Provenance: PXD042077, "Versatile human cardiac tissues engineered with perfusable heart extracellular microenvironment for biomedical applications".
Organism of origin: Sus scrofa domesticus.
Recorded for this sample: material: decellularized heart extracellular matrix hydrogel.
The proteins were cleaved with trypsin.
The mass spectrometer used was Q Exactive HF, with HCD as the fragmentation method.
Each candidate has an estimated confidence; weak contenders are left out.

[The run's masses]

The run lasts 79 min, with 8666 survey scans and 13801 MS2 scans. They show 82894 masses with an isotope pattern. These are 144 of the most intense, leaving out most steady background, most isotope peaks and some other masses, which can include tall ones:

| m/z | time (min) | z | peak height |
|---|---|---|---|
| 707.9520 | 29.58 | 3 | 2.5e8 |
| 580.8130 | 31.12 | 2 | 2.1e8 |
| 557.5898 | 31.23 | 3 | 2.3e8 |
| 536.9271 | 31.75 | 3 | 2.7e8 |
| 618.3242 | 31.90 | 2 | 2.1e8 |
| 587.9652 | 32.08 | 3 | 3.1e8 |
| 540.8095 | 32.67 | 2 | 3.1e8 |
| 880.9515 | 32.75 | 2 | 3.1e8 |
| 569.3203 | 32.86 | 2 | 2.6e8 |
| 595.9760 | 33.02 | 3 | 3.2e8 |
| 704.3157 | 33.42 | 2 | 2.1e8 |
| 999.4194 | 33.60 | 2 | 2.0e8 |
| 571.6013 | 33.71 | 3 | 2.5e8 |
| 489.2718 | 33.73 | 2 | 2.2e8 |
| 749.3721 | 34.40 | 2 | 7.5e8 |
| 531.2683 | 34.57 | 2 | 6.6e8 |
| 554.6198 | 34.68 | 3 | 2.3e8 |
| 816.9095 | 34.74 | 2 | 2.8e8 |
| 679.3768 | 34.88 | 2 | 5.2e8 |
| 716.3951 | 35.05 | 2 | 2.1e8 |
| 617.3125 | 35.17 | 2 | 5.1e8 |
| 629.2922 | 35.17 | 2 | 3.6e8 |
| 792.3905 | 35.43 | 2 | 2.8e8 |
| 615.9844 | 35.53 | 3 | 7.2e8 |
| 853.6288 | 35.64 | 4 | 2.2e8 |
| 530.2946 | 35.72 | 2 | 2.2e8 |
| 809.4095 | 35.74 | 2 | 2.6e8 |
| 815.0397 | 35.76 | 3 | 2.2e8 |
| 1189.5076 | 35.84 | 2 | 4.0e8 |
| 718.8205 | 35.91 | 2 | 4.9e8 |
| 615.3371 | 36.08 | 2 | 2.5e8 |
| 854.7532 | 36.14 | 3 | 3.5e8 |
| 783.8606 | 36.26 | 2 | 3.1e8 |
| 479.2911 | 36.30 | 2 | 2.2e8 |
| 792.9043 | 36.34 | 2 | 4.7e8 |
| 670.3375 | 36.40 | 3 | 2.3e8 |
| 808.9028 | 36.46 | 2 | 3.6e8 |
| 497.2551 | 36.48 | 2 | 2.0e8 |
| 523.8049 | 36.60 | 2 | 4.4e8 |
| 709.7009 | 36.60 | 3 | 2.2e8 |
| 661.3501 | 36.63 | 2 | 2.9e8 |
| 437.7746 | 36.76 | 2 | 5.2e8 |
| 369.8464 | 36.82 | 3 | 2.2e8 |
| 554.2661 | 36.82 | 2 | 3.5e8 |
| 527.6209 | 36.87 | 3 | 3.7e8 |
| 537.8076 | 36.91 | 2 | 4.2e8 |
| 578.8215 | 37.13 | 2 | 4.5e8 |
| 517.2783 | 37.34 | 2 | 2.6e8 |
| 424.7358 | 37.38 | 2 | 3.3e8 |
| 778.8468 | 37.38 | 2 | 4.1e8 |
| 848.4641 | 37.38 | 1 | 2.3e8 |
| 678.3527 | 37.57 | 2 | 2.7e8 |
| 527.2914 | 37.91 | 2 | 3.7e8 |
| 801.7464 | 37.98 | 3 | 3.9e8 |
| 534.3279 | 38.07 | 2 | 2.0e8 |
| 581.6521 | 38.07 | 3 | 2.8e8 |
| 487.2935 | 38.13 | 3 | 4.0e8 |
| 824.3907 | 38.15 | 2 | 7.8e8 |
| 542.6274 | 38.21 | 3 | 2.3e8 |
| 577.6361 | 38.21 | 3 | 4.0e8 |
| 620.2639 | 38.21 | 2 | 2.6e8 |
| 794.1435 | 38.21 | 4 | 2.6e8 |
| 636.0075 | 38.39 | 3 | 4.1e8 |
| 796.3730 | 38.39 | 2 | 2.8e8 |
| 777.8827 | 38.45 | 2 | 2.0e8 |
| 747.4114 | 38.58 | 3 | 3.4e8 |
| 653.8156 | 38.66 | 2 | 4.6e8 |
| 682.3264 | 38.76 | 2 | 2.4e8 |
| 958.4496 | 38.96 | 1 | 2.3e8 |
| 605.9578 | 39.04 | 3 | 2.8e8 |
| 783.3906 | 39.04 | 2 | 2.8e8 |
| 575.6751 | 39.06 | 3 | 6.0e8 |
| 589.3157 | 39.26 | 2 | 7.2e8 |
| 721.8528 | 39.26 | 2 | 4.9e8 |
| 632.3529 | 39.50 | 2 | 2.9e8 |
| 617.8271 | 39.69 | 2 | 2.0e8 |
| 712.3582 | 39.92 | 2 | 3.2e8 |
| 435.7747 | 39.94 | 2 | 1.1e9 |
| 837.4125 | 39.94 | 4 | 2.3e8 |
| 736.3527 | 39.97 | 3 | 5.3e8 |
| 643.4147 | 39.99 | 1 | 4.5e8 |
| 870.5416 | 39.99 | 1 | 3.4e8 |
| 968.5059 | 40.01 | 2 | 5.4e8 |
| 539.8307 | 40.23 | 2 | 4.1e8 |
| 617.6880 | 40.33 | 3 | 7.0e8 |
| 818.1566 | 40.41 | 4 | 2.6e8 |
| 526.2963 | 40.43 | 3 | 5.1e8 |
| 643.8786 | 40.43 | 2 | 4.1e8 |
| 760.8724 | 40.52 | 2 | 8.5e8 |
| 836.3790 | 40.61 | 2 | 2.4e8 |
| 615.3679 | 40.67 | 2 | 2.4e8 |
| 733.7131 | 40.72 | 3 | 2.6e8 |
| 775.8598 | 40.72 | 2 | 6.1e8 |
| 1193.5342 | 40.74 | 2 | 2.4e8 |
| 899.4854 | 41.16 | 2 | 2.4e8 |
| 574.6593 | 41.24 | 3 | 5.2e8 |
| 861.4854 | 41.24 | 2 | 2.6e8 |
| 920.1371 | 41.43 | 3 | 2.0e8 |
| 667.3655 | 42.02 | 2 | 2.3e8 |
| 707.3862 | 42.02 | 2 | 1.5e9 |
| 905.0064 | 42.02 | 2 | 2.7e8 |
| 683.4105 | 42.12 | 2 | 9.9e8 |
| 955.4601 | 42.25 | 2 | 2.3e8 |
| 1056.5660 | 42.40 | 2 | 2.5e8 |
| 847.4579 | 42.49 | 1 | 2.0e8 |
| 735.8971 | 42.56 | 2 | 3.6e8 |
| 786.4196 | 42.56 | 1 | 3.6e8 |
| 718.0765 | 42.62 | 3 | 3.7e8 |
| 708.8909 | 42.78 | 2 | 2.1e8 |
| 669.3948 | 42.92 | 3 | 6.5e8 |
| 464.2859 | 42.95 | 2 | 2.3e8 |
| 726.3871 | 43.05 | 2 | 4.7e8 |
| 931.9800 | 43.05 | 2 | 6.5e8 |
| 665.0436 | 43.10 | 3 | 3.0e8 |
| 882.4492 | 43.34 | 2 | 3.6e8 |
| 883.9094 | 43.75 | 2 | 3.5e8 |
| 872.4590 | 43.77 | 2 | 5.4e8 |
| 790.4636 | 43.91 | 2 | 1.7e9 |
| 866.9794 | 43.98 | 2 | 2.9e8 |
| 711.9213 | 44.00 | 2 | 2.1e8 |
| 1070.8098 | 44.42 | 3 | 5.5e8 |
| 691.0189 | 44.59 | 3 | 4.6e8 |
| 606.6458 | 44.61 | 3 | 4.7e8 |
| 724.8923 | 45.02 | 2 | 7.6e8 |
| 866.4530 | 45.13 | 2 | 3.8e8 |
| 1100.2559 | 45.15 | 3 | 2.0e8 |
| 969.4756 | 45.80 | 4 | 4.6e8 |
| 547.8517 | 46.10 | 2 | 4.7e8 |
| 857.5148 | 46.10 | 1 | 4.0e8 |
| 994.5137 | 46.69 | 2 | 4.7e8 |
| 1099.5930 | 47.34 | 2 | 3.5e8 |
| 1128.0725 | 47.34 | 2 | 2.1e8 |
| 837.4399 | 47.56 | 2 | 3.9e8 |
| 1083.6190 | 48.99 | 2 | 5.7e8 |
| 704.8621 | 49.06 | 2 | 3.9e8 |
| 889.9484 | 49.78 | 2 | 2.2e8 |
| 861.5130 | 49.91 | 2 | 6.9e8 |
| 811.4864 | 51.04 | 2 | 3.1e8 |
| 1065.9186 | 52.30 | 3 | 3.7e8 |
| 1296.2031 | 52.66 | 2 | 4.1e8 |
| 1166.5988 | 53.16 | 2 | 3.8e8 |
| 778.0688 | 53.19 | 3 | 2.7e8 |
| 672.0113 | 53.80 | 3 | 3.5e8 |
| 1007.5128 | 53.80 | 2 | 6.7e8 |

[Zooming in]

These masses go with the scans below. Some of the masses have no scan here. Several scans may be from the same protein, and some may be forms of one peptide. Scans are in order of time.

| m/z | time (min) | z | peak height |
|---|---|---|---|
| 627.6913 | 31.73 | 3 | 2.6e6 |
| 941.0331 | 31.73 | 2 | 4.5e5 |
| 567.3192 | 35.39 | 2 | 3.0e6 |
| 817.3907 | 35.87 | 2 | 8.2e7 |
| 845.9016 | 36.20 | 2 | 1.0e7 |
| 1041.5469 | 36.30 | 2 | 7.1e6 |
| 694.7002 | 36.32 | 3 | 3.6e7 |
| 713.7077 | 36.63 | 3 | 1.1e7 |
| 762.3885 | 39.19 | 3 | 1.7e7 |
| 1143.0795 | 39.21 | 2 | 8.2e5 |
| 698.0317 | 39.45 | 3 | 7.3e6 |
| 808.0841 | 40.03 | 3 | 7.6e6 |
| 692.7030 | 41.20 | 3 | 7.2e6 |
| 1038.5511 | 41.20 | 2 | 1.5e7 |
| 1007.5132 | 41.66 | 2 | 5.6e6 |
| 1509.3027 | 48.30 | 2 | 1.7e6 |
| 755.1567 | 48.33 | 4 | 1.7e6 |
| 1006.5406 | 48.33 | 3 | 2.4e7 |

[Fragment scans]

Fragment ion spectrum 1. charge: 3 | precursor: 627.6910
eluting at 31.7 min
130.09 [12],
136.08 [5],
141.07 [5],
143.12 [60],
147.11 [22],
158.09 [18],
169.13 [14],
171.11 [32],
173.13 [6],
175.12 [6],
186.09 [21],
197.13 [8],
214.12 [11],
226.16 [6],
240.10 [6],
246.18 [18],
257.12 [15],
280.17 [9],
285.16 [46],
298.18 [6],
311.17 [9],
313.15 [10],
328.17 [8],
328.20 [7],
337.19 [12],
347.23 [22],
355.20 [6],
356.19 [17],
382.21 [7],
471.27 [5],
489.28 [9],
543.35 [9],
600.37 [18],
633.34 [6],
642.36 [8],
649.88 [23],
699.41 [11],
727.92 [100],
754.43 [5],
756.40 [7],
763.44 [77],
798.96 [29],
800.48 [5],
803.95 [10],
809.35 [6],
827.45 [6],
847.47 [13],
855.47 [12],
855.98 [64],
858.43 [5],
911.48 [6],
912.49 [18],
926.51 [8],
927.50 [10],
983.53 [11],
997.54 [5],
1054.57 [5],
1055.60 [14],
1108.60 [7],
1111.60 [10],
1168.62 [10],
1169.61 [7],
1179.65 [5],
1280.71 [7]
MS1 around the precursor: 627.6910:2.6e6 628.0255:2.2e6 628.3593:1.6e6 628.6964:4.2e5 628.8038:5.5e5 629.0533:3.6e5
Interpreted peaks:
ion	m/z
y1 +K	147.11
y2 +V	246.18
y3 +T	347.23
y5 +PV	543.35
y6 +G	600.37
y8 +TV	800.48
y11 +PSA	1055.60
y13^2 +SR	649.88
y14^2 +V	699.41
y15^2 +G	727.92
y16^2 +A	763.44
y17^2 +A	798.96
y18^2 +N	855.98
b2 +AV	171.11
b3 +N	285.16
b4 +A	356.19
y1-NH3	130.09
y10-NH3^2	471.27
y16-H2O^2	754.43
y18-NH3^2	847.47
a2	143.12
a4	328.20
int(NA-CO)	158.09
int(PV-CO)	169.13
int(NA)	186.09
int(PV)	197.13
int(VN)	214.12
int(NAA)	257.12
int(PVT-H2O)	280.17
int(PVT)	298.18
int(TVGP)	355.20
Leading candidate: AVNAAGVSRPSATVGPVTVK [0.99]
Protein: Titin (A0A8D0P1X1)

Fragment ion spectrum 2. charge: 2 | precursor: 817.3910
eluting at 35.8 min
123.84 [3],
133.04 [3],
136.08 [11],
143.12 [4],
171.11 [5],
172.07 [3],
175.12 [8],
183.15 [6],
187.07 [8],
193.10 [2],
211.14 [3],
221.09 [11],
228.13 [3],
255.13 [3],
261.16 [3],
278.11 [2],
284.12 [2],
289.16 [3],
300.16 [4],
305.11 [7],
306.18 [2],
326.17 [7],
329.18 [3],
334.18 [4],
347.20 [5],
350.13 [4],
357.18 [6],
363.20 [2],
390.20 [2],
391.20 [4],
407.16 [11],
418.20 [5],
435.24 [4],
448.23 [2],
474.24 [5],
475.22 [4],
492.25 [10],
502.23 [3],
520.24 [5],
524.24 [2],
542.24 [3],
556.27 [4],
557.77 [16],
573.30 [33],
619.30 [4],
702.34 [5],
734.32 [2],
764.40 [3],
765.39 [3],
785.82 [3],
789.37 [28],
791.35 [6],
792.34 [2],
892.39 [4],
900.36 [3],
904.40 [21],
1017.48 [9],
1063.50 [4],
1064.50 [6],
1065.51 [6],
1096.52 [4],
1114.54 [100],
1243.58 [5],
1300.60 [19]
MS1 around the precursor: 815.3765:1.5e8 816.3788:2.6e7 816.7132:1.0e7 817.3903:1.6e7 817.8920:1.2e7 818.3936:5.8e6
Interpreted peaks:
ion	m/z
y1 +R	175.12
y3 +TA	347.20
y5 +PE	573.30
y6 +E	702.34
y7 +S	789.37
y8 +D	904.40
y9 +L	1017.48
y10 +P	1114.54
y10^2	557.77
y11 +E	1243.58
y12 +G	1300.60
b2 +YG	221.09
b3 +I	334.18
b4 +G	391.20
b5 +E	520.24
y5-NH3	556.27
y10-H2O	1096.52
b5-H2O	502.23
a2	193.10
a3	306.18
a4	363.20
a5	492.25
int(GI-CO)	143.12
int(GI)	171.11
int(PL-CO)	183.15
int(GE)	187.07
int(PL)	211.14
int(GIG)	228.13
int(GEP)	284.12
int(IGE)	300.16
int(PLD)	326.17
int(GIGE)	357.18
int(PLDSE)	542.24
imm Y	136.08
Leading candidate: YGIGEPLDSEPETAR [0.99]
Protein: Titin (A0A8D0P1X1)

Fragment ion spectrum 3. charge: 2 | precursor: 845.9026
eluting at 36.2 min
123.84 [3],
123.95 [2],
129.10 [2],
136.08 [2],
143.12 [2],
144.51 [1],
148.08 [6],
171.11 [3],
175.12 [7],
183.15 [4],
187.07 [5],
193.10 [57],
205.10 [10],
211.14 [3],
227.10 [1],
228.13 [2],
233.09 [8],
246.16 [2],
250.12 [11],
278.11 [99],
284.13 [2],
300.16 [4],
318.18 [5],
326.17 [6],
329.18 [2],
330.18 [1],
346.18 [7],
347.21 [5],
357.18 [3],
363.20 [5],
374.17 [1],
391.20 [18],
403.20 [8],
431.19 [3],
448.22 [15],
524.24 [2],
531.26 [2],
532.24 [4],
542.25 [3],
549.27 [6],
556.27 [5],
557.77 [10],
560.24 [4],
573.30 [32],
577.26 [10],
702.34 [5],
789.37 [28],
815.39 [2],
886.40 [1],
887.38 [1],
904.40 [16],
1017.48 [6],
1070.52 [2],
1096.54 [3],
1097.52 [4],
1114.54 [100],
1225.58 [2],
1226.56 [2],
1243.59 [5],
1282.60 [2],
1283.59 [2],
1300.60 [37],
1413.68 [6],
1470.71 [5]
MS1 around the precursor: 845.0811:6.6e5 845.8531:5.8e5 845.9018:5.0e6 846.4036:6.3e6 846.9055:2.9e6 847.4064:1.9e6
Relative to scan 2, this peptide measures about 57.02 Da heavier. Shared peaks include scan 2's y6, y7, y8, y9, y10, y10^2, y11 and y12. Shifted by that mass: that scan's b2 to 278.11, b3 to 391.20, b4 to 448.22, b5 to 577.26.
Interpreted peaks:
ion	m/z
y1 +R	175.12
y2 +A	246.16
y3 +T	347.21
y5 +PE	573.30
y6 +E	702.34
y7 +S	789.37
y8 +D	904.40
y9 +L	1017.48
y10 +P	1114.54
y10^2	557.77
y11 +E	1243.59
y12 +G	1300.60
y13 +I	1413.68
y14 +G	1470.71
b2 +(+57.02)-YG	278.11
b3 +I	391.20
b4 +G	448.22
b5 +E	577.26
y3-NH3	330.18
y5-NH3	556.27
y8-H2O	886.40
y8-NH3	887.38
y10-H2O	1096.54
y10-NH3	1097.52
y11-H2O	1225.58
y11-NH3	1226.56
y12-H2O	1282.60
y12-NH3	1283.59
a1	193.10
a2	250.12
a3	363.20
a5	549.27
int(GI-CO)	143.12
int(GI)	171.11
int(PL-CO)	183.15
int(GE)	187.07
int(PL)	211.14
int(EP)	227.10
int(GIG)	228.13
int(GEP)	284.13
int(IGE)	300.16
int(PLD)	326.17
int(GIGE)	357.18
int(PLDSE)	542.25
imm Y	136.08
Leading candidate: (+57.02)-YGIGEPLDSEPETAR [0.85]; or something unlisted [0.15]
Protein: Titin (A0A8D0P1X1)

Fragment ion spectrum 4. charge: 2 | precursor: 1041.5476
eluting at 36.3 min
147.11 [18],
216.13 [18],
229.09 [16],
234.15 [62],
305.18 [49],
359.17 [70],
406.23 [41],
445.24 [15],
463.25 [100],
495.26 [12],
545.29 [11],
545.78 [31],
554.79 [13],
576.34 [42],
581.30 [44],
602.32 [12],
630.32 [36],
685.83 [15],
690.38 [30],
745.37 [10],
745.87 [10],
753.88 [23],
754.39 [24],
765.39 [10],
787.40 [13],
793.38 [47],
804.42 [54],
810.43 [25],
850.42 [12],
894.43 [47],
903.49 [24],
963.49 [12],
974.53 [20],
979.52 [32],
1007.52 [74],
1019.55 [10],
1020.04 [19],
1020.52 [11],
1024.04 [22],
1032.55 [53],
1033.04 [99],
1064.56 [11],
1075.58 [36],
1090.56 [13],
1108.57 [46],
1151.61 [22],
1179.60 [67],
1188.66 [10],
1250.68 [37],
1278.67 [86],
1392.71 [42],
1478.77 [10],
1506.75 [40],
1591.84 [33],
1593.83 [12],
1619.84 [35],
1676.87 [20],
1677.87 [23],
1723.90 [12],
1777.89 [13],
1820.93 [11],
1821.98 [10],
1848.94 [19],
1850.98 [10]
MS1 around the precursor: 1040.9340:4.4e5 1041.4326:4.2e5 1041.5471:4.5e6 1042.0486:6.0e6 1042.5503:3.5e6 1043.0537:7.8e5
Interpreted peaks:
ion	m/z
y1 +K	147.11
y2 +S	234.15
y3 +A	305.18
y4 +T	406.23
y5 +G	463.25
y6 +L	576.34
y7 +N	690.38
y8 +N	804.42
y9 +V	903.49
y10 +A	974.53
y11 +T	1075.58
y12 +I	1188.66
y19^2	963.49
b3 +RSD	359.17
b6 +TGL	630.32
b7 +Y	793.38
b8 +T	894.43
b9 +I	1007.52
b10 +T	1108.57
b10^2	554.79
b11 +A	1179.60
b12 +V	1278.67
b13 +N	1392.71
b14 +N	1506.75
b14^2	753.88
b15 +L	1619.84
b15^2	810.43
b16 +G	1676.87
b18 +TA	1848.94
y2-H2O	216.13
y5-H2O	445.24
y18-H2O	1820.93
b10-H2O	1090.56
b10-H2O^2	545.78
b11-H2O^2	581.30
b14-NH3^2	745.37
a6	602.32
a7	765.39
a9	979.52
a12	1250.68
a15	1591.84
p-H2O^2	1032.55
p-NH3^2	1033.04
int(NN)	229.09
b14^2 13C	754.39
b16 13C	1677.87
Leading candidate: RSDTGLYTITAVNNLGTASK [0.99]
Protein: Titin (A0A8D0P1X1)

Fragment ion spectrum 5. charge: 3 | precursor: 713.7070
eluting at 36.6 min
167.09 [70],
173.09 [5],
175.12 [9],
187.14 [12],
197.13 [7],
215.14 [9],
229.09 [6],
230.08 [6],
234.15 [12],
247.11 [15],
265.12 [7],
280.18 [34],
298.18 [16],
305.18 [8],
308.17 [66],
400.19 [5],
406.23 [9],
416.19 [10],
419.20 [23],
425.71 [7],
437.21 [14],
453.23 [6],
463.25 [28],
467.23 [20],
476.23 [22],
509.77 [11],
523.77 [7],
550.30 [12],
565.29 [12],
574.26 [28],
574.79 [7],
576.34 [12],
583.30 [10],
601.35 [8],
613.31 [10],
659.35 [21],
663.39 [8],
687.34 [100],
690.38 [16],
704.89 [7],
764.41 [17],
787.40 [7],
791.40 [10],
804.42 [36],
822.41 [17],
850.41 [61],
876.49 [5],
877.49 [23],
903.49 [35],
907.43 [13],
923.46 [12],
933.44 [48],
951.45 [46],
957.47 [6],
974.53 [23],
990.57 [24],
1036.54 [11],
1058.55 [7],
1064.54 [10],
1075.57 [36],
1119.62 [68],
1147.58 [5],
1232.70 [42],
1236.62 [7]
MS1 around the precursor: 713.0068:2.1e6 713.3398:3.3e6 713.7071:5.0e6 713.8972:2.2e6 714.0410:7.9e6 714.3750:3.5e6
Relative to scan 4, the neutral mass is about 57.02 Da heavier. The peaks in common include that scan's y4, y5, y6, y7, y8, y9, y10 and y11. Moved by the same mass: scan 4's b3 to 416.19, b6 to 687.34, b7 to 850.41, b8 to 951.45, b9 to 1064.54.
Interpreted peaks:
ion	m/z
y2 +SK	234.15
y3 +A	305.18
y4 +T	406.23
y5 +G	463.25
y6 +L	576.34
y7 +N	690.38
y8 +N	804.42
y9 +V	903.49
y10 +A	974.53
y11 +T	1075.57
b3 +(+57.02)-RSD	416.19
b5 +TG	574.26
b6 +L	687.34
b7 +Y	850.41
b7^2	425.71
b8 +T	951.45
b8^2	476.23
b9 +I	1064.54
b10^2 +T	583.30
b11 +A	1236.62
y8-NH3	787.40
y11-NH3	1058.55
b8-H2O	933.44
b8-H2O^2	467.23
b9-H2O^2	523.77
b10-H2O	1147.58
b12-H2O^2	659.35
a7	822.41
a8	923.46
a9	1036.54
int(TA)	173.09
int(TI-CO)	187.14
int(TI-H2O)	197.13
int(TI)	215.14
int(NN)	229.09
int(YT-H2O)	247.11
int(YT)	265.12
Leading candidate: (+57.02)-RSDTGLYTITAVNNLGTASK [0.55]; or RSD(+57.02)TGLYTITAVNNLGTASK [0.05]; or something unlisted [0.40]
The site of the modification is ambiguous.
Protein: Titin (A0A8D0P1X1), if the peptide is right

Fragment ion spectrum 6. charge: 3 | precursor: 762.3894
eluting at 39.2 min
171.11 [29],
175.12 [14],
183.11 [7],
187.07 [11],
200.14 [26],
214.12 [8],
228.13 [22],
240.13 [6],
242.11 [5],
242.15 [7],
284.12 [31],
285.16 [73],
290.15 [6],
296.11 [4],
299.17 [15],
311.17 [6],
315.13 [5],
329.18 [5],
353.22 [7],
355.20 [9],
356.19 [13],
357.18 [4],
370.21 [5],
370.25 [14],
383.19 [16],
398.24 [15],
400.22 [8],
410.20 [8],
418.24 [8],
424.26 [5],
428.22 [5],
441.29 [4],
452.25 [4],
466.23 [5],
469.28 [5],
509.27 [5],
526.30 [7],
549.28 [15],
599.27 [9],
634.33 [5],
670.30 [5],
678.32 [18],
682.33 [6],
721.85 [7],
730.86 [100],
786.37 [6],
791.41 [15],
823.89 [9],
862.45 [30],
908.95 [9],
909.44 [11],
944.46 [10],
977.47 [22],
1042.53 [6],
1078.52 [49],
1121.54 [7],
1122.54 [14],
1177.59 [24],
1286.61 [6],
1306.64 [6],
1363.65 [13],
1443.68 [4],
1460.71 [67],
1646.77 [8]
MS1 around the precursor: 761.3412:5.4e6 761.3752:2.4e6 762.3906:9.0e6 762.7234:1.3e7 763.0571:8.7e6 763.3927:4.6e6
Interpreted peaks:
ion	m/z
y1 +R	175.12
y2 +D	290.15
y3 +K	418.24
y4 +M	549.28
y5 +E	678.32
y6 +I	791.41
y7 +A	862.45
y8 +D	977.47
y9 +T	1078.52
y10 +V	1177.59
y11 +E	1306.64
y12 +G	1363.65
y12^2	682.33
y13 +P	1460.71
y13^2	730.86
y15 +GE	1646.77
y15^2	823.89
y17^2 +GI	908.95
y18^2 +A	944.46
b2 +AV	171.11
b3 +N	285.16
b4 +I	398.24
b5 +A	469.28
b6 +G	526.30
y13-NH3	1443.68
y13-H2O^2	721.85
y14-H2O^2	786.37
b5-NH3	452.25
b6-NH3	509.27
a4	370.25
a5	441.29
int(GE)	187.07
int(NI-CO)	200.14
int(VN)	214.12
int(NI)	228.13
int(IAG)	242.15
int(GEP)	284.12
int(NIA)	299.17
int(NIAG)	356.19
int(GIGE)	357.18
int(PGEV)	383.19
int(PGEVTD)	599.27
y17^2 13C	909.44
Leading candidate: AVNIAGIGEPGEVTDAIEMKDR [0.99]
Protein: Titin (A0A8D0P1X1)

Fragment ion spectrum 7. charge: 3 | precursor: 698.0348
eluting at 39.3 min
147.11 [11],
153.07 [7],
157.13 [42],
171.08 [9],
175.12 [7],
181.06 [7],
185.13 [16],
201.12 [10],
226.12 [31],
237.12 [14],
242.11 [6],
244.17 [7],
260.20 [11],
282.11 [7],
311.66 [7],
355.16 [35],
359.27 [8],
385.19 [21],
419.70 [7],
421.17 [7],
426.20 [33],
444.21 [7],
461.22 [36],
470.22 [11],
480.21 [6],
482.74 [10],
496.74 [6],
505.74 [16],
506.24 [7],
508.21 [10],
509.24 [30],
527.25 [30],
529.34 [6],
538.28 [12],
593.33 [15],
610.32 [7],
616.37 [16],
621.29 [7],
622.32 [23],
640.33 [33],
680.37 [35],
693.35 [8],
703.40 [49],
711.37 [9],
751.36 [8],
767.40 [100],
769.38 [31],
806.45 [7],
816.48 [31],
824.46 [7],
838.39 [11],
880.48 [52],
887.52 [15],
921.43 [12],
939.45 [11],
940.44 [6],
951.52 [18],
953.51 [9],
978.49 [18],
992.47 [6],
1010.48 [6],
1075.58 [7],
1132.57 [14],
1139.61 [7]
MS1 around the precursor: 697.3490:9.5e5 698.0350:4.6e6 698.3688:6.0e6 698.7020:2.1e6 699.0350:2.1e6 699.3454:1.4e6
Interpreted peaks:
ion	m/z
y1 +K	147.11
y2 +I	260.20
y3 +V	359.27
y5 +SM(+15.99)	593.33
y6 +S	680.37
y7 +S	767.40
y8 +I	880.48
y9 +A	951.52
y11 +ST	1139.61
b2 +AL	185.13
b6	610.32
b7 +T	711.37
b8 +I	824.46
b9 +E	953.51
y5-CH4SO	529.34
y6-CH4SO	616.37
y7-CH4SO	703.40
y8-CH4SO	816.48
y9-CH4SO	887.52
b7-H2O	693.35
b8-H2O	806.45
a2	157.13
int(PQE)	355.16
int(PQEA)	426.20
int(PQEAT)	527.25
int(PQEATI)	640.33
Leading candidate: ALPQEATIESTAISSSM(+15.99)VIK [0.99]
Protein: Titin (A0A8D0P1X1)

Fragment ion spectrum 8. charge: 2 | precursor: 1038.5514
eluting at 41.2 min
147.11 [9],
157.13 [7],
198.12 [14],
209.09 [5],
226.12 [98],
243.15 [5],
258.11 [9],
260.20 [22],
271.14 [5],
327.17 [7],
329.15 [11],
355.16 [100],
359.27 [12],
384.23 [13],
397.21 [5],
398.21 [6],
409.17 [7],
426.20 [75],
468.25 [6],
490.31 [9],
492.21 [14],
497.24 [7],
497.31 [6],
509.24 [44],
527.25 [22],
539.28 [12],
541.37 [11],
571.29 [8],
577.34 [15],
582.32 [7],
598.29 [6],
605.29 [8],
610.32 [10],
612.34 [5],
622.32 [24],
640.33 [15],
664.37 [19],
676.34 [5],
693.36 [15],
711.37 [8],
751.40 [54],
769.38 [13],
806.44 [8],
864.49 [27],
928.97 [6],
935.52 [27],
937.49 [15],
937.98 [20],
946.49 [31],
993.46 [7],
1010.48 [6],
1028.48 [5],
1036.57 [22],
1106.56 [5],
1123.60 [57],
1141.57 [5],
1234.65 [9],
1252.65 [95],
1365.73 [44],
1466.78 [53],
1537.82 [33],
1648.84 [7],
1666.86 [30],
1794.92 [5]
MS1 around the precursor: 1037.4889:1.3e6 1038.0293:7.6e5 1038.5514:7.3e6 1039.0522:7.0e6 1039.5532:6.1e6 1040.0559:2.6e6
Against scan 7, the neutral mass is about 15.99 Da lighter. Shared peaks include scan 7's b6, b7, y1, y2 and y3. Shifted by that mass: that scan's y5 to 577.34, y6 to 664.37, y7 to 751.40, y8 to 864.49, y9 to 935.52.
Interpreted peaks:
ion	m/z
y1 +K	147.11
y2 +I	260.20
y3 +V	359.27
y4 +M	490.31
y5 +S	577.34
y6 +S	664.37
y7 +S	751.40
y8 +I	864.49
y9 +A	935.52
y10 +T	1036.57
y11 +S	1123.60
y12 +E	1252.65
y13 +I	1365.73
y14 +T	1466.78
y15 +A	1537.82
y16 +E	1666.86
y17 +Q	1794.92
y18^2 +P	946.49
b5	539.28
b6 +A	610.32
b7 +T	711.37
b11	1141.57
y12-H2O	1234.65
y16-H2O	1648.84
y18-H2O^2	937.49
y18-NH3^2	937.98
b7-H2O	693.36
b8-H2O	806.44
a2	157.13
a6	582.32
int(PQ-CO)	198.12
int(PQ)	226.12
int(QE)	258.11
int(QEA)	329.15
int(PQE)	355.16
int(PQEA)	426.20
int(LPQE)	468.25
int(PQEAT)	527.25
int(PQEATI)	640.33
Leading candidate: ALPQEATIESTAISSSMVIK [0.99]
Protein: Titin (A0A8D0P1X1)

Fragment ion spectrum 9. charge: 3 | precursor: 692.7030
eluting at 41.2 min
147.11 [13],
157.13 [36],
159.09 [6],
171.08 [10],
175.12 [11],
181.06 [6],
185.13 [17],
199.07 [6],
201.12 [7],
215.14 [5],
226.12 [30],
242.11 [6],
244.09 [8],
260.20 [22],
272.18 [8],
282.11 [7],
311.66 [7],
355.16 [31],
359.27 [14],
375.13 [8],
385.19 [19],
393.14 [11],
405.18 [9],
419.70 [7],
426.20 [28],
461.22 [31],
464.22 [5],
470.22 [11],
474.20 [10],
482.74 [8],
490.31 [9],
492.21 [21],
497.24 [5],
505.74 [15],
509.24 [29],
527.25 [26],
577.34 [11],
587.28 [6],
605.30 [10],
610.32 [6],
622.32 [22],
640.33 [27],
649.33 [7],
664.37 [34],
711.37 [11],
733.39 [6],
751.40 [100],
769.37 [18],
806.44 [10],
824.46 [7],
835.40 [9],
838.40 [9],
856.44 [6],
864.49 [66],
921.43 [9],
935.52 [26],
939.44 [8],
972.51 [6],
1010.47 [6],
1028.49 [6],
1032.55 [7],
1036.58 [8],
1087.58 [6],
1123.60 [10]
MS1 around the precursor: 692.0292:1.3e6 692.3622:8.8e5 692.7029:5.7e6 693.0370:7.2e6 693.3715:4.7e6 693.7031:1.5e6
Same neutral mass as scan 8, in a different charge state and at about the same time. Shared peaks include scan 8's y4, y5, y6, y7, y8, y9, y10 and y11.
Interpreted peaks:
ion	m/z
y1 +K	147.11
y2 +I	260.20
y3 +V	359.27
y4 +M	490.31
y5 +S	577.34
y6 +S	664.37
y7 +S	751.40
y8 +I	864.49
y9 +A	935.52
y10 +T	1036.58
y11 +S	1123.60
b2 +AL	185.13
b6	610.32
b7 +T	711.37
b8 +I	824.46
y7-H2O	733.39
b8-H2O	806.44
a2	157.13
int(IS)	201.12
int(TI)	215.14
int(PQ)	226.12
int(PQE)	355.16
int(SSSM)	393.14
int(SSMV)	405.18
int(PQEA)	426.20
int(PQEAT)	527.25
int(PQEATI)	640.33
Leading candidate: ALPQEATIESTAISSSMVIK [0.99]
Protein: Titin (A0A8D0P1X1)

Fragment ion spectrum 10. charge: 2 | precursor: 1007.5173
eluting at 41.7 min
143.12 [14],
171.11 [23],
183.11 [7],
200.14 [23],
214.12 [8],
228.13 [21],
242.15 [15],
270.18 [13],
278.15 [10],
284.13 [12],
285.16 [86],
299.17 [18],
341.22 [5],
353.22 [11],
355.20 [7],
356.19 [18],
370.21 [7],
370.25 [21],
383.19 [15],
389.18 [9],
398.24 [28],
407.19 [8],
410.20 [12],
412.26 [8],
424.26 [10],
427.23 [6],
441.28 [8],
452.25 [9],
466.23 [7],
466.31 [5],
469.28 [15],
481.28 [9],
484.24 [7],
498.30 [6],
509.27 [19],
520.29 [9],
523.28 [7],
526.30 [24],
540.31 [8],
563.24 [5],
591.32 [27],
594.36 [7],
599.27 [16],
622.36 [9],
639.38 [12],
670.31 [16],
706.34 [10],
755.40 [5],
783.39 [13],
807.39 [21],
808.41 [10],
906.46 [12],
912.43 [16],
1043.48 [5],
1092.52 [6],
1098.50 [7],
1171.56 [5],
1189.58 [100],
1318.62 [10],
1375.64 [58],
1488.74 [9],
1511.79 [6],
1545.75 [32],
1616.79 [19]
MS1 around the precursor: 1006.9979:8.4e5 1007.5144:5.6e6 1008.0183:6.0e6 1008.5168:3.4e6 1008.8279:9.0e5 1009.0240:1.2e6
Against scan 6, this peptide measures about 271.13 Da lighter. The peaks in common include scan 6's b2, b3, b4, b5 and b6. Moved by the same mass: that scan's y4 to 278.15 (y2 here), y5 to 407.19 (y3 here), y6 to 520.29 (y4 here), y7 to 591.32 (y5 here), y8 to 706.34 (y6 here).
Interpreted peaks:
ion	m/z
y2 +MK	278.15
y3 +E	407.19
y4 +I	520.29
y5 +A	591.32
y6 +D	706.34
y7 +T	807.39
y8 +V	906.46
y10 +GE	1092.52
y11 +P	1189.58
y12 +E	1318.62
y13 +G	1375.64
y14 +I	1488.74
y15 +G	1545.75
y16 +A	1616.79
b2 +AV	171.11
b3 +N	285.16
b4 +I	398.24
b5 +A	469.28
b6 +G	526.30
b7 +I	639.38
y3-H2O	389.18
y11-H2O	1171.56
b5-NH3	452.25
b6-NH3	509.27
b7-NH3	622.36
a2	143.12
a4	370.25
a5	441.28
a6	498.30
int(NI-CO)	200.14
int(VN)	214.12
int(NI)	228.13
int(IAG)	242.15
int(GEP)	284.13
int(NIA)	299.17
int(NIAG)	356.19
int(PGEV)	383.19
int(PGEVT)	484.24
int(PGEVTD)	599.27
Leading candidate: AVNIAGIGEPGEVTDAIEMK [0.99]
Protein: Titin (A0A8D0P1X1)

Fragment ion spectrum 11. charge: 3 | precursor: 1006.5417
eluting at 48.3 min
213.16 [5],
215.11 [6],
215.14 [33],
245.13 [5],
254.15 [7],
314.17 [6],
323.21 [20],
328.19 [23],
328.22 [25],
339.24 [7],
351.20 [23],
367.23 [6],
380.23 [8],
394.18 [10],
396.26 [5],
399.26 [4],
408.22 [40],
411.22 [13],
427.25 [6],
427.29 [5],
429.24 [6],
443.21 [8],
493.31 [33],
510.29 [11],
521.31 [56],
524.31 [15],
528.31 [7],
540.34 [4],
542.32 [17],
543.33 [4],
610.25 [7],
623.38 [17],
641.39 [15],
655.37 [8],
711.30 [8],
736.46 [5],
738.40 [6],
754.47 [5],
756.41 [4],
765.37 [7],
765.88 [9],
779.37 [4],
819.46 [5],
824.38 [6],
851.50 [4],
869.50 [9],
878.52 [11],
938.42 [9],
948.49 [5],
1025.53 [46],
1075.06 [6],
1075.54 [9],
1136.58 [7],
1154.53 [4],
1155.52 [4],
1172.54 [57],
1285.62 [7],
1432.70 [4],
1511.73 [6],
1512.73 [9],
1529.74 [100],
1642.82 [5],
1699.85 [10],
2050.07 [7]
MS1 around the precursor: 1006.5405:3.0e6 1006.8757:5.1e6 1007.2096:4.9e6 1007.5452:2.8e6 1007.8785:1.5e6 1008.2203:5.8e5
Interpreted peaks:
ion	m/z
y3 +SC(+57.02)K	394.18
y5 +TD	610.25
y6 +T	711.30
y7 +L	824.38
y8 +N	938.42
y10 +PH	1172.54
y11 +L	1285.62
y12 +F	1432.70
y13 +P	1529.74
y13^2	765.37
y14 +I	1642.82
y15 +G	1699.85
y17^2 +PV	948.49
y19 +PG	2050.07
y19^2	1025.53
y20^2 +V	1075.06
b2 +TI	215.14
b3 +I	328.22
b4 +V	427.29
b5 +D	542.32
b6 +V	641.39
b7 +L	754.47
b8 +D	869.50
y10-H2O	1154.53
y10-NH3	1155.52
y13-H2O	1511.73
y13-NH3	1512.73
b5-H2O	524.31
b6-H2O	623.38
b7-H2O	736.46
int(IV)	213.16
int(PF)	245.13
int(VPG)	254.15
int(VDV)	314.17
int(IVD)	328.19
int(VPGP)	351.20
int(PVGI)	367.23
int(PGPVG)	408.22
int(IVDV)	427.25
int(DVLD)	443.21
int(PGPVGI)	521.31
y13^2 13C	765.88
Leading candidate: TIIVDVLDVPGPVGIPFLPHNLTTDSC(+57.02)K [0.99]
Protein: Titin (A0A8D0P1X1)

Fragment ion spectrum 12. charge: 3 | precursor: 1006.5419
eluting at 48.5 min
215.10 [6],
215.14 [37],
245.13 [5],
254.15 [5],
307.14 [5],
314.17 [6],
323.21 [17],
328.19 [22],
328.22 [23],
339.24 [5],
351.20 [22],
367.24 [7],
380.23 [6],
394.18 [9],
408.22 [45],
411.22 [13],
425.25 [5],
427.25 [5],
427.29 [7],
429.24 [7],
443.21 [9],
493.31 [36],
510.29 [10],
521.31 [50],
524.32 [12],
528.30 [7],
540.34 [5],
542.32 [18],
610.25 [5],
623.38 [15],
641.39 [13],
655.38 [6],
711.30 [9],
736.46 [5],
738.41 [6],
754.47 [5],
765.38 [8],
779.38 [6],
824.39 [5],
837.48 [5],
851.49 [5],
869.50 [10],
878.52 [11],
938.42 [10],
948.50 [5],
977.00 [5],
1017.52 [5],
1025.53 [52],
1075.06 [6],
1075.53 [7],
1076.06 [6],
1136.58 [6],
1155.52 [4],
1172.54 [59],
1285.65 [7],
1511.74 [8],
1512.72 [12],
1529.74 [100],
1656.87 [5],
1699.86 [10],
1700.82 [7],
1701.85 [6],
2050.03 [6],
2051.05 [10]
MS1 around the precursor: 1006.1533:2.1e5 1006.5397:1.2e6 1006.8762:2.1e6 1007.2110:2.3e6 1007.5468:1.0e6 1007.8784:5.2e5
Same precursor as scan 11 and at about the same time. Recurring here: that scan's y10, y13, y13^2, y15, y17^2, y19, y19^2 and y20^2.
Interpreted peaks:
ion	m/z
y2 +C(+57.02)K	307.14
y3 +S	394.18
y5 +TD	610.25
y6 +T	711.30
y7 +L	824.39
y8 +N	938.42
y10 +PH	1172.54
y13 +PFL	1529.74
y13^2	765.38
y15 +GI	1699.86
y17^2 +PV	948.50
y18^2 +G	977.00
y19 +P	2050.03
y19^2	1025.53
y20^2 +V	1075.06
b2 +TI	215.14
b3 +I	328.22
b4 +V	427.29
b5 +D	542.32
b6 +V	641.39
b7 +L	754.47
b8 +D	869.50
y10-NH3	1155.52
y13-H2O	1511.74
y13-NH3	1512.72
b5-H2O	524.32
b6-H2O	623.38
b7-H2O	736.46
b8-H2O	851.49
int(VD)	215.10
int(PF)	245.13
int(VPG)	254.15
int(VDV)	314.17
int(IVD)	328.19
int(VPGP)	351.20
int(PVGI)	367.24
int(PGPVG)	408.22
int(DVLD)	443.21
int(PGPVGI)	521.31
Leading candidate: TIIVDVLDVPGPVGIPFLPHNLTTDSC(+57.02)K [0.99]
Protein: Titin (A0A8D0P1X1)

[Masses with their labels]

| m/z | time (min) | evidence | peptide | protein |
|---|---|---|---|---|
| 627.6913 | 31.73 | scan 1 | AVNAAGVSRPSATVGPVTVK | Titin (A0A8D0P1X1) |
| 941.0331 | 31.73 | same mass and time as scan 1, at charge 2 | AVNAAGVSRPSATVGPVTVK | Titin (A0A8D0P1X1) |
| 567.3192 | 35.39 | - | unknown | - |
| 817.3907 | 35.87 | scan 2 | YGIGEPLDSEPETAR | Titin (A0A8D0P1X1) |
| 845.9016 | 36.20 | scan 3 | (+57.02)-YGIGEPLDSEPETAR | Titin (A0A8D0P1X1) |
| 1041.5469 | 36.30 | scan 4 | RSDTGLYTITAVNNLGTASK | Titin (A0A8D0P1X1) |
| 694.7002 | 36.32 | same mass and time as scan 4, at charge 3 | RSDTGLYTITAVNNLGTASK | Titin (A0A8D0P1X1) |
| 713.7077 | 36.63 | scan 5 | (+57.02)-RSDTGLYTITAVNNLGTASK (uncertain) | Titin (A0A8D0P1X1), if the peptide is right |
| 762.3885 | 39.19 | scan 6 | AVNIAGIGEPGEVTDAIEMKDR | Titin (A0A8D0P1X1) |
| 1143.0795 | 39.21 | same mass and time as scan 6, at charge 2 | AVNIAGIGEPGEVTDAIEMKDR | Titin (A0A8D0P1X1) |
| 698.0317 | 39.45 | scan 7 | ALPQEATIESTAISSSM(+15.99)VIK | Titin (A0A8D0P1X1) |
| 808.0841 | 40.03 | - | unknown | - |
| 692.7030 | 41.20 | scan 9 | ALPQEATIESTAISSSMVIK | Titin (A0A8D0P1X1) |
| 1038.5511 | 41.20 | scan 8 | ALPQEATIESTAISSSMVIK | Titin (A0A8D0P1X1) |
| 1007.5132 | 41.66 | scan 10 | AVNIAGIGEPGEVTDAIEMK | Titin (A0A8D0P1X1) |
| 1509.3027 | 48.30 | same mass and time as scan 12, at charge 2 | TIIVDVLDVPGPVGIPFLPHNLTTDSC(+57.02)K | Titin (A0A8D0P1X1) |
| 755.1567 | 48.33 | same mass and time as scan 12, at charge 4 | TIIVDVLDVPGPVGIPFLPHNLTTDSC(+57.02)K | Titin (A0A8D0P1X1) |
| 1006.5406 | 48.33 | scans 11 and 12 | TIIVDVLDVPGPVGIPFLPHNLTTDSC(+57.02)K | Titin (A0A8D0P1X1) |

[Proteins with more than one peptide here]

- Scans 1, 2, 3, 4, 6, 7, 8, 9, 10, 11 and 12: 7 peptides of Titin (A0A8D0P1X1). These scans cover residues 9701-9720, 9796-9815, 9905-9919, 10105-10126, 10172-10191 and 10215-10242 of its 27034 residues. Scan 5 may belong here too.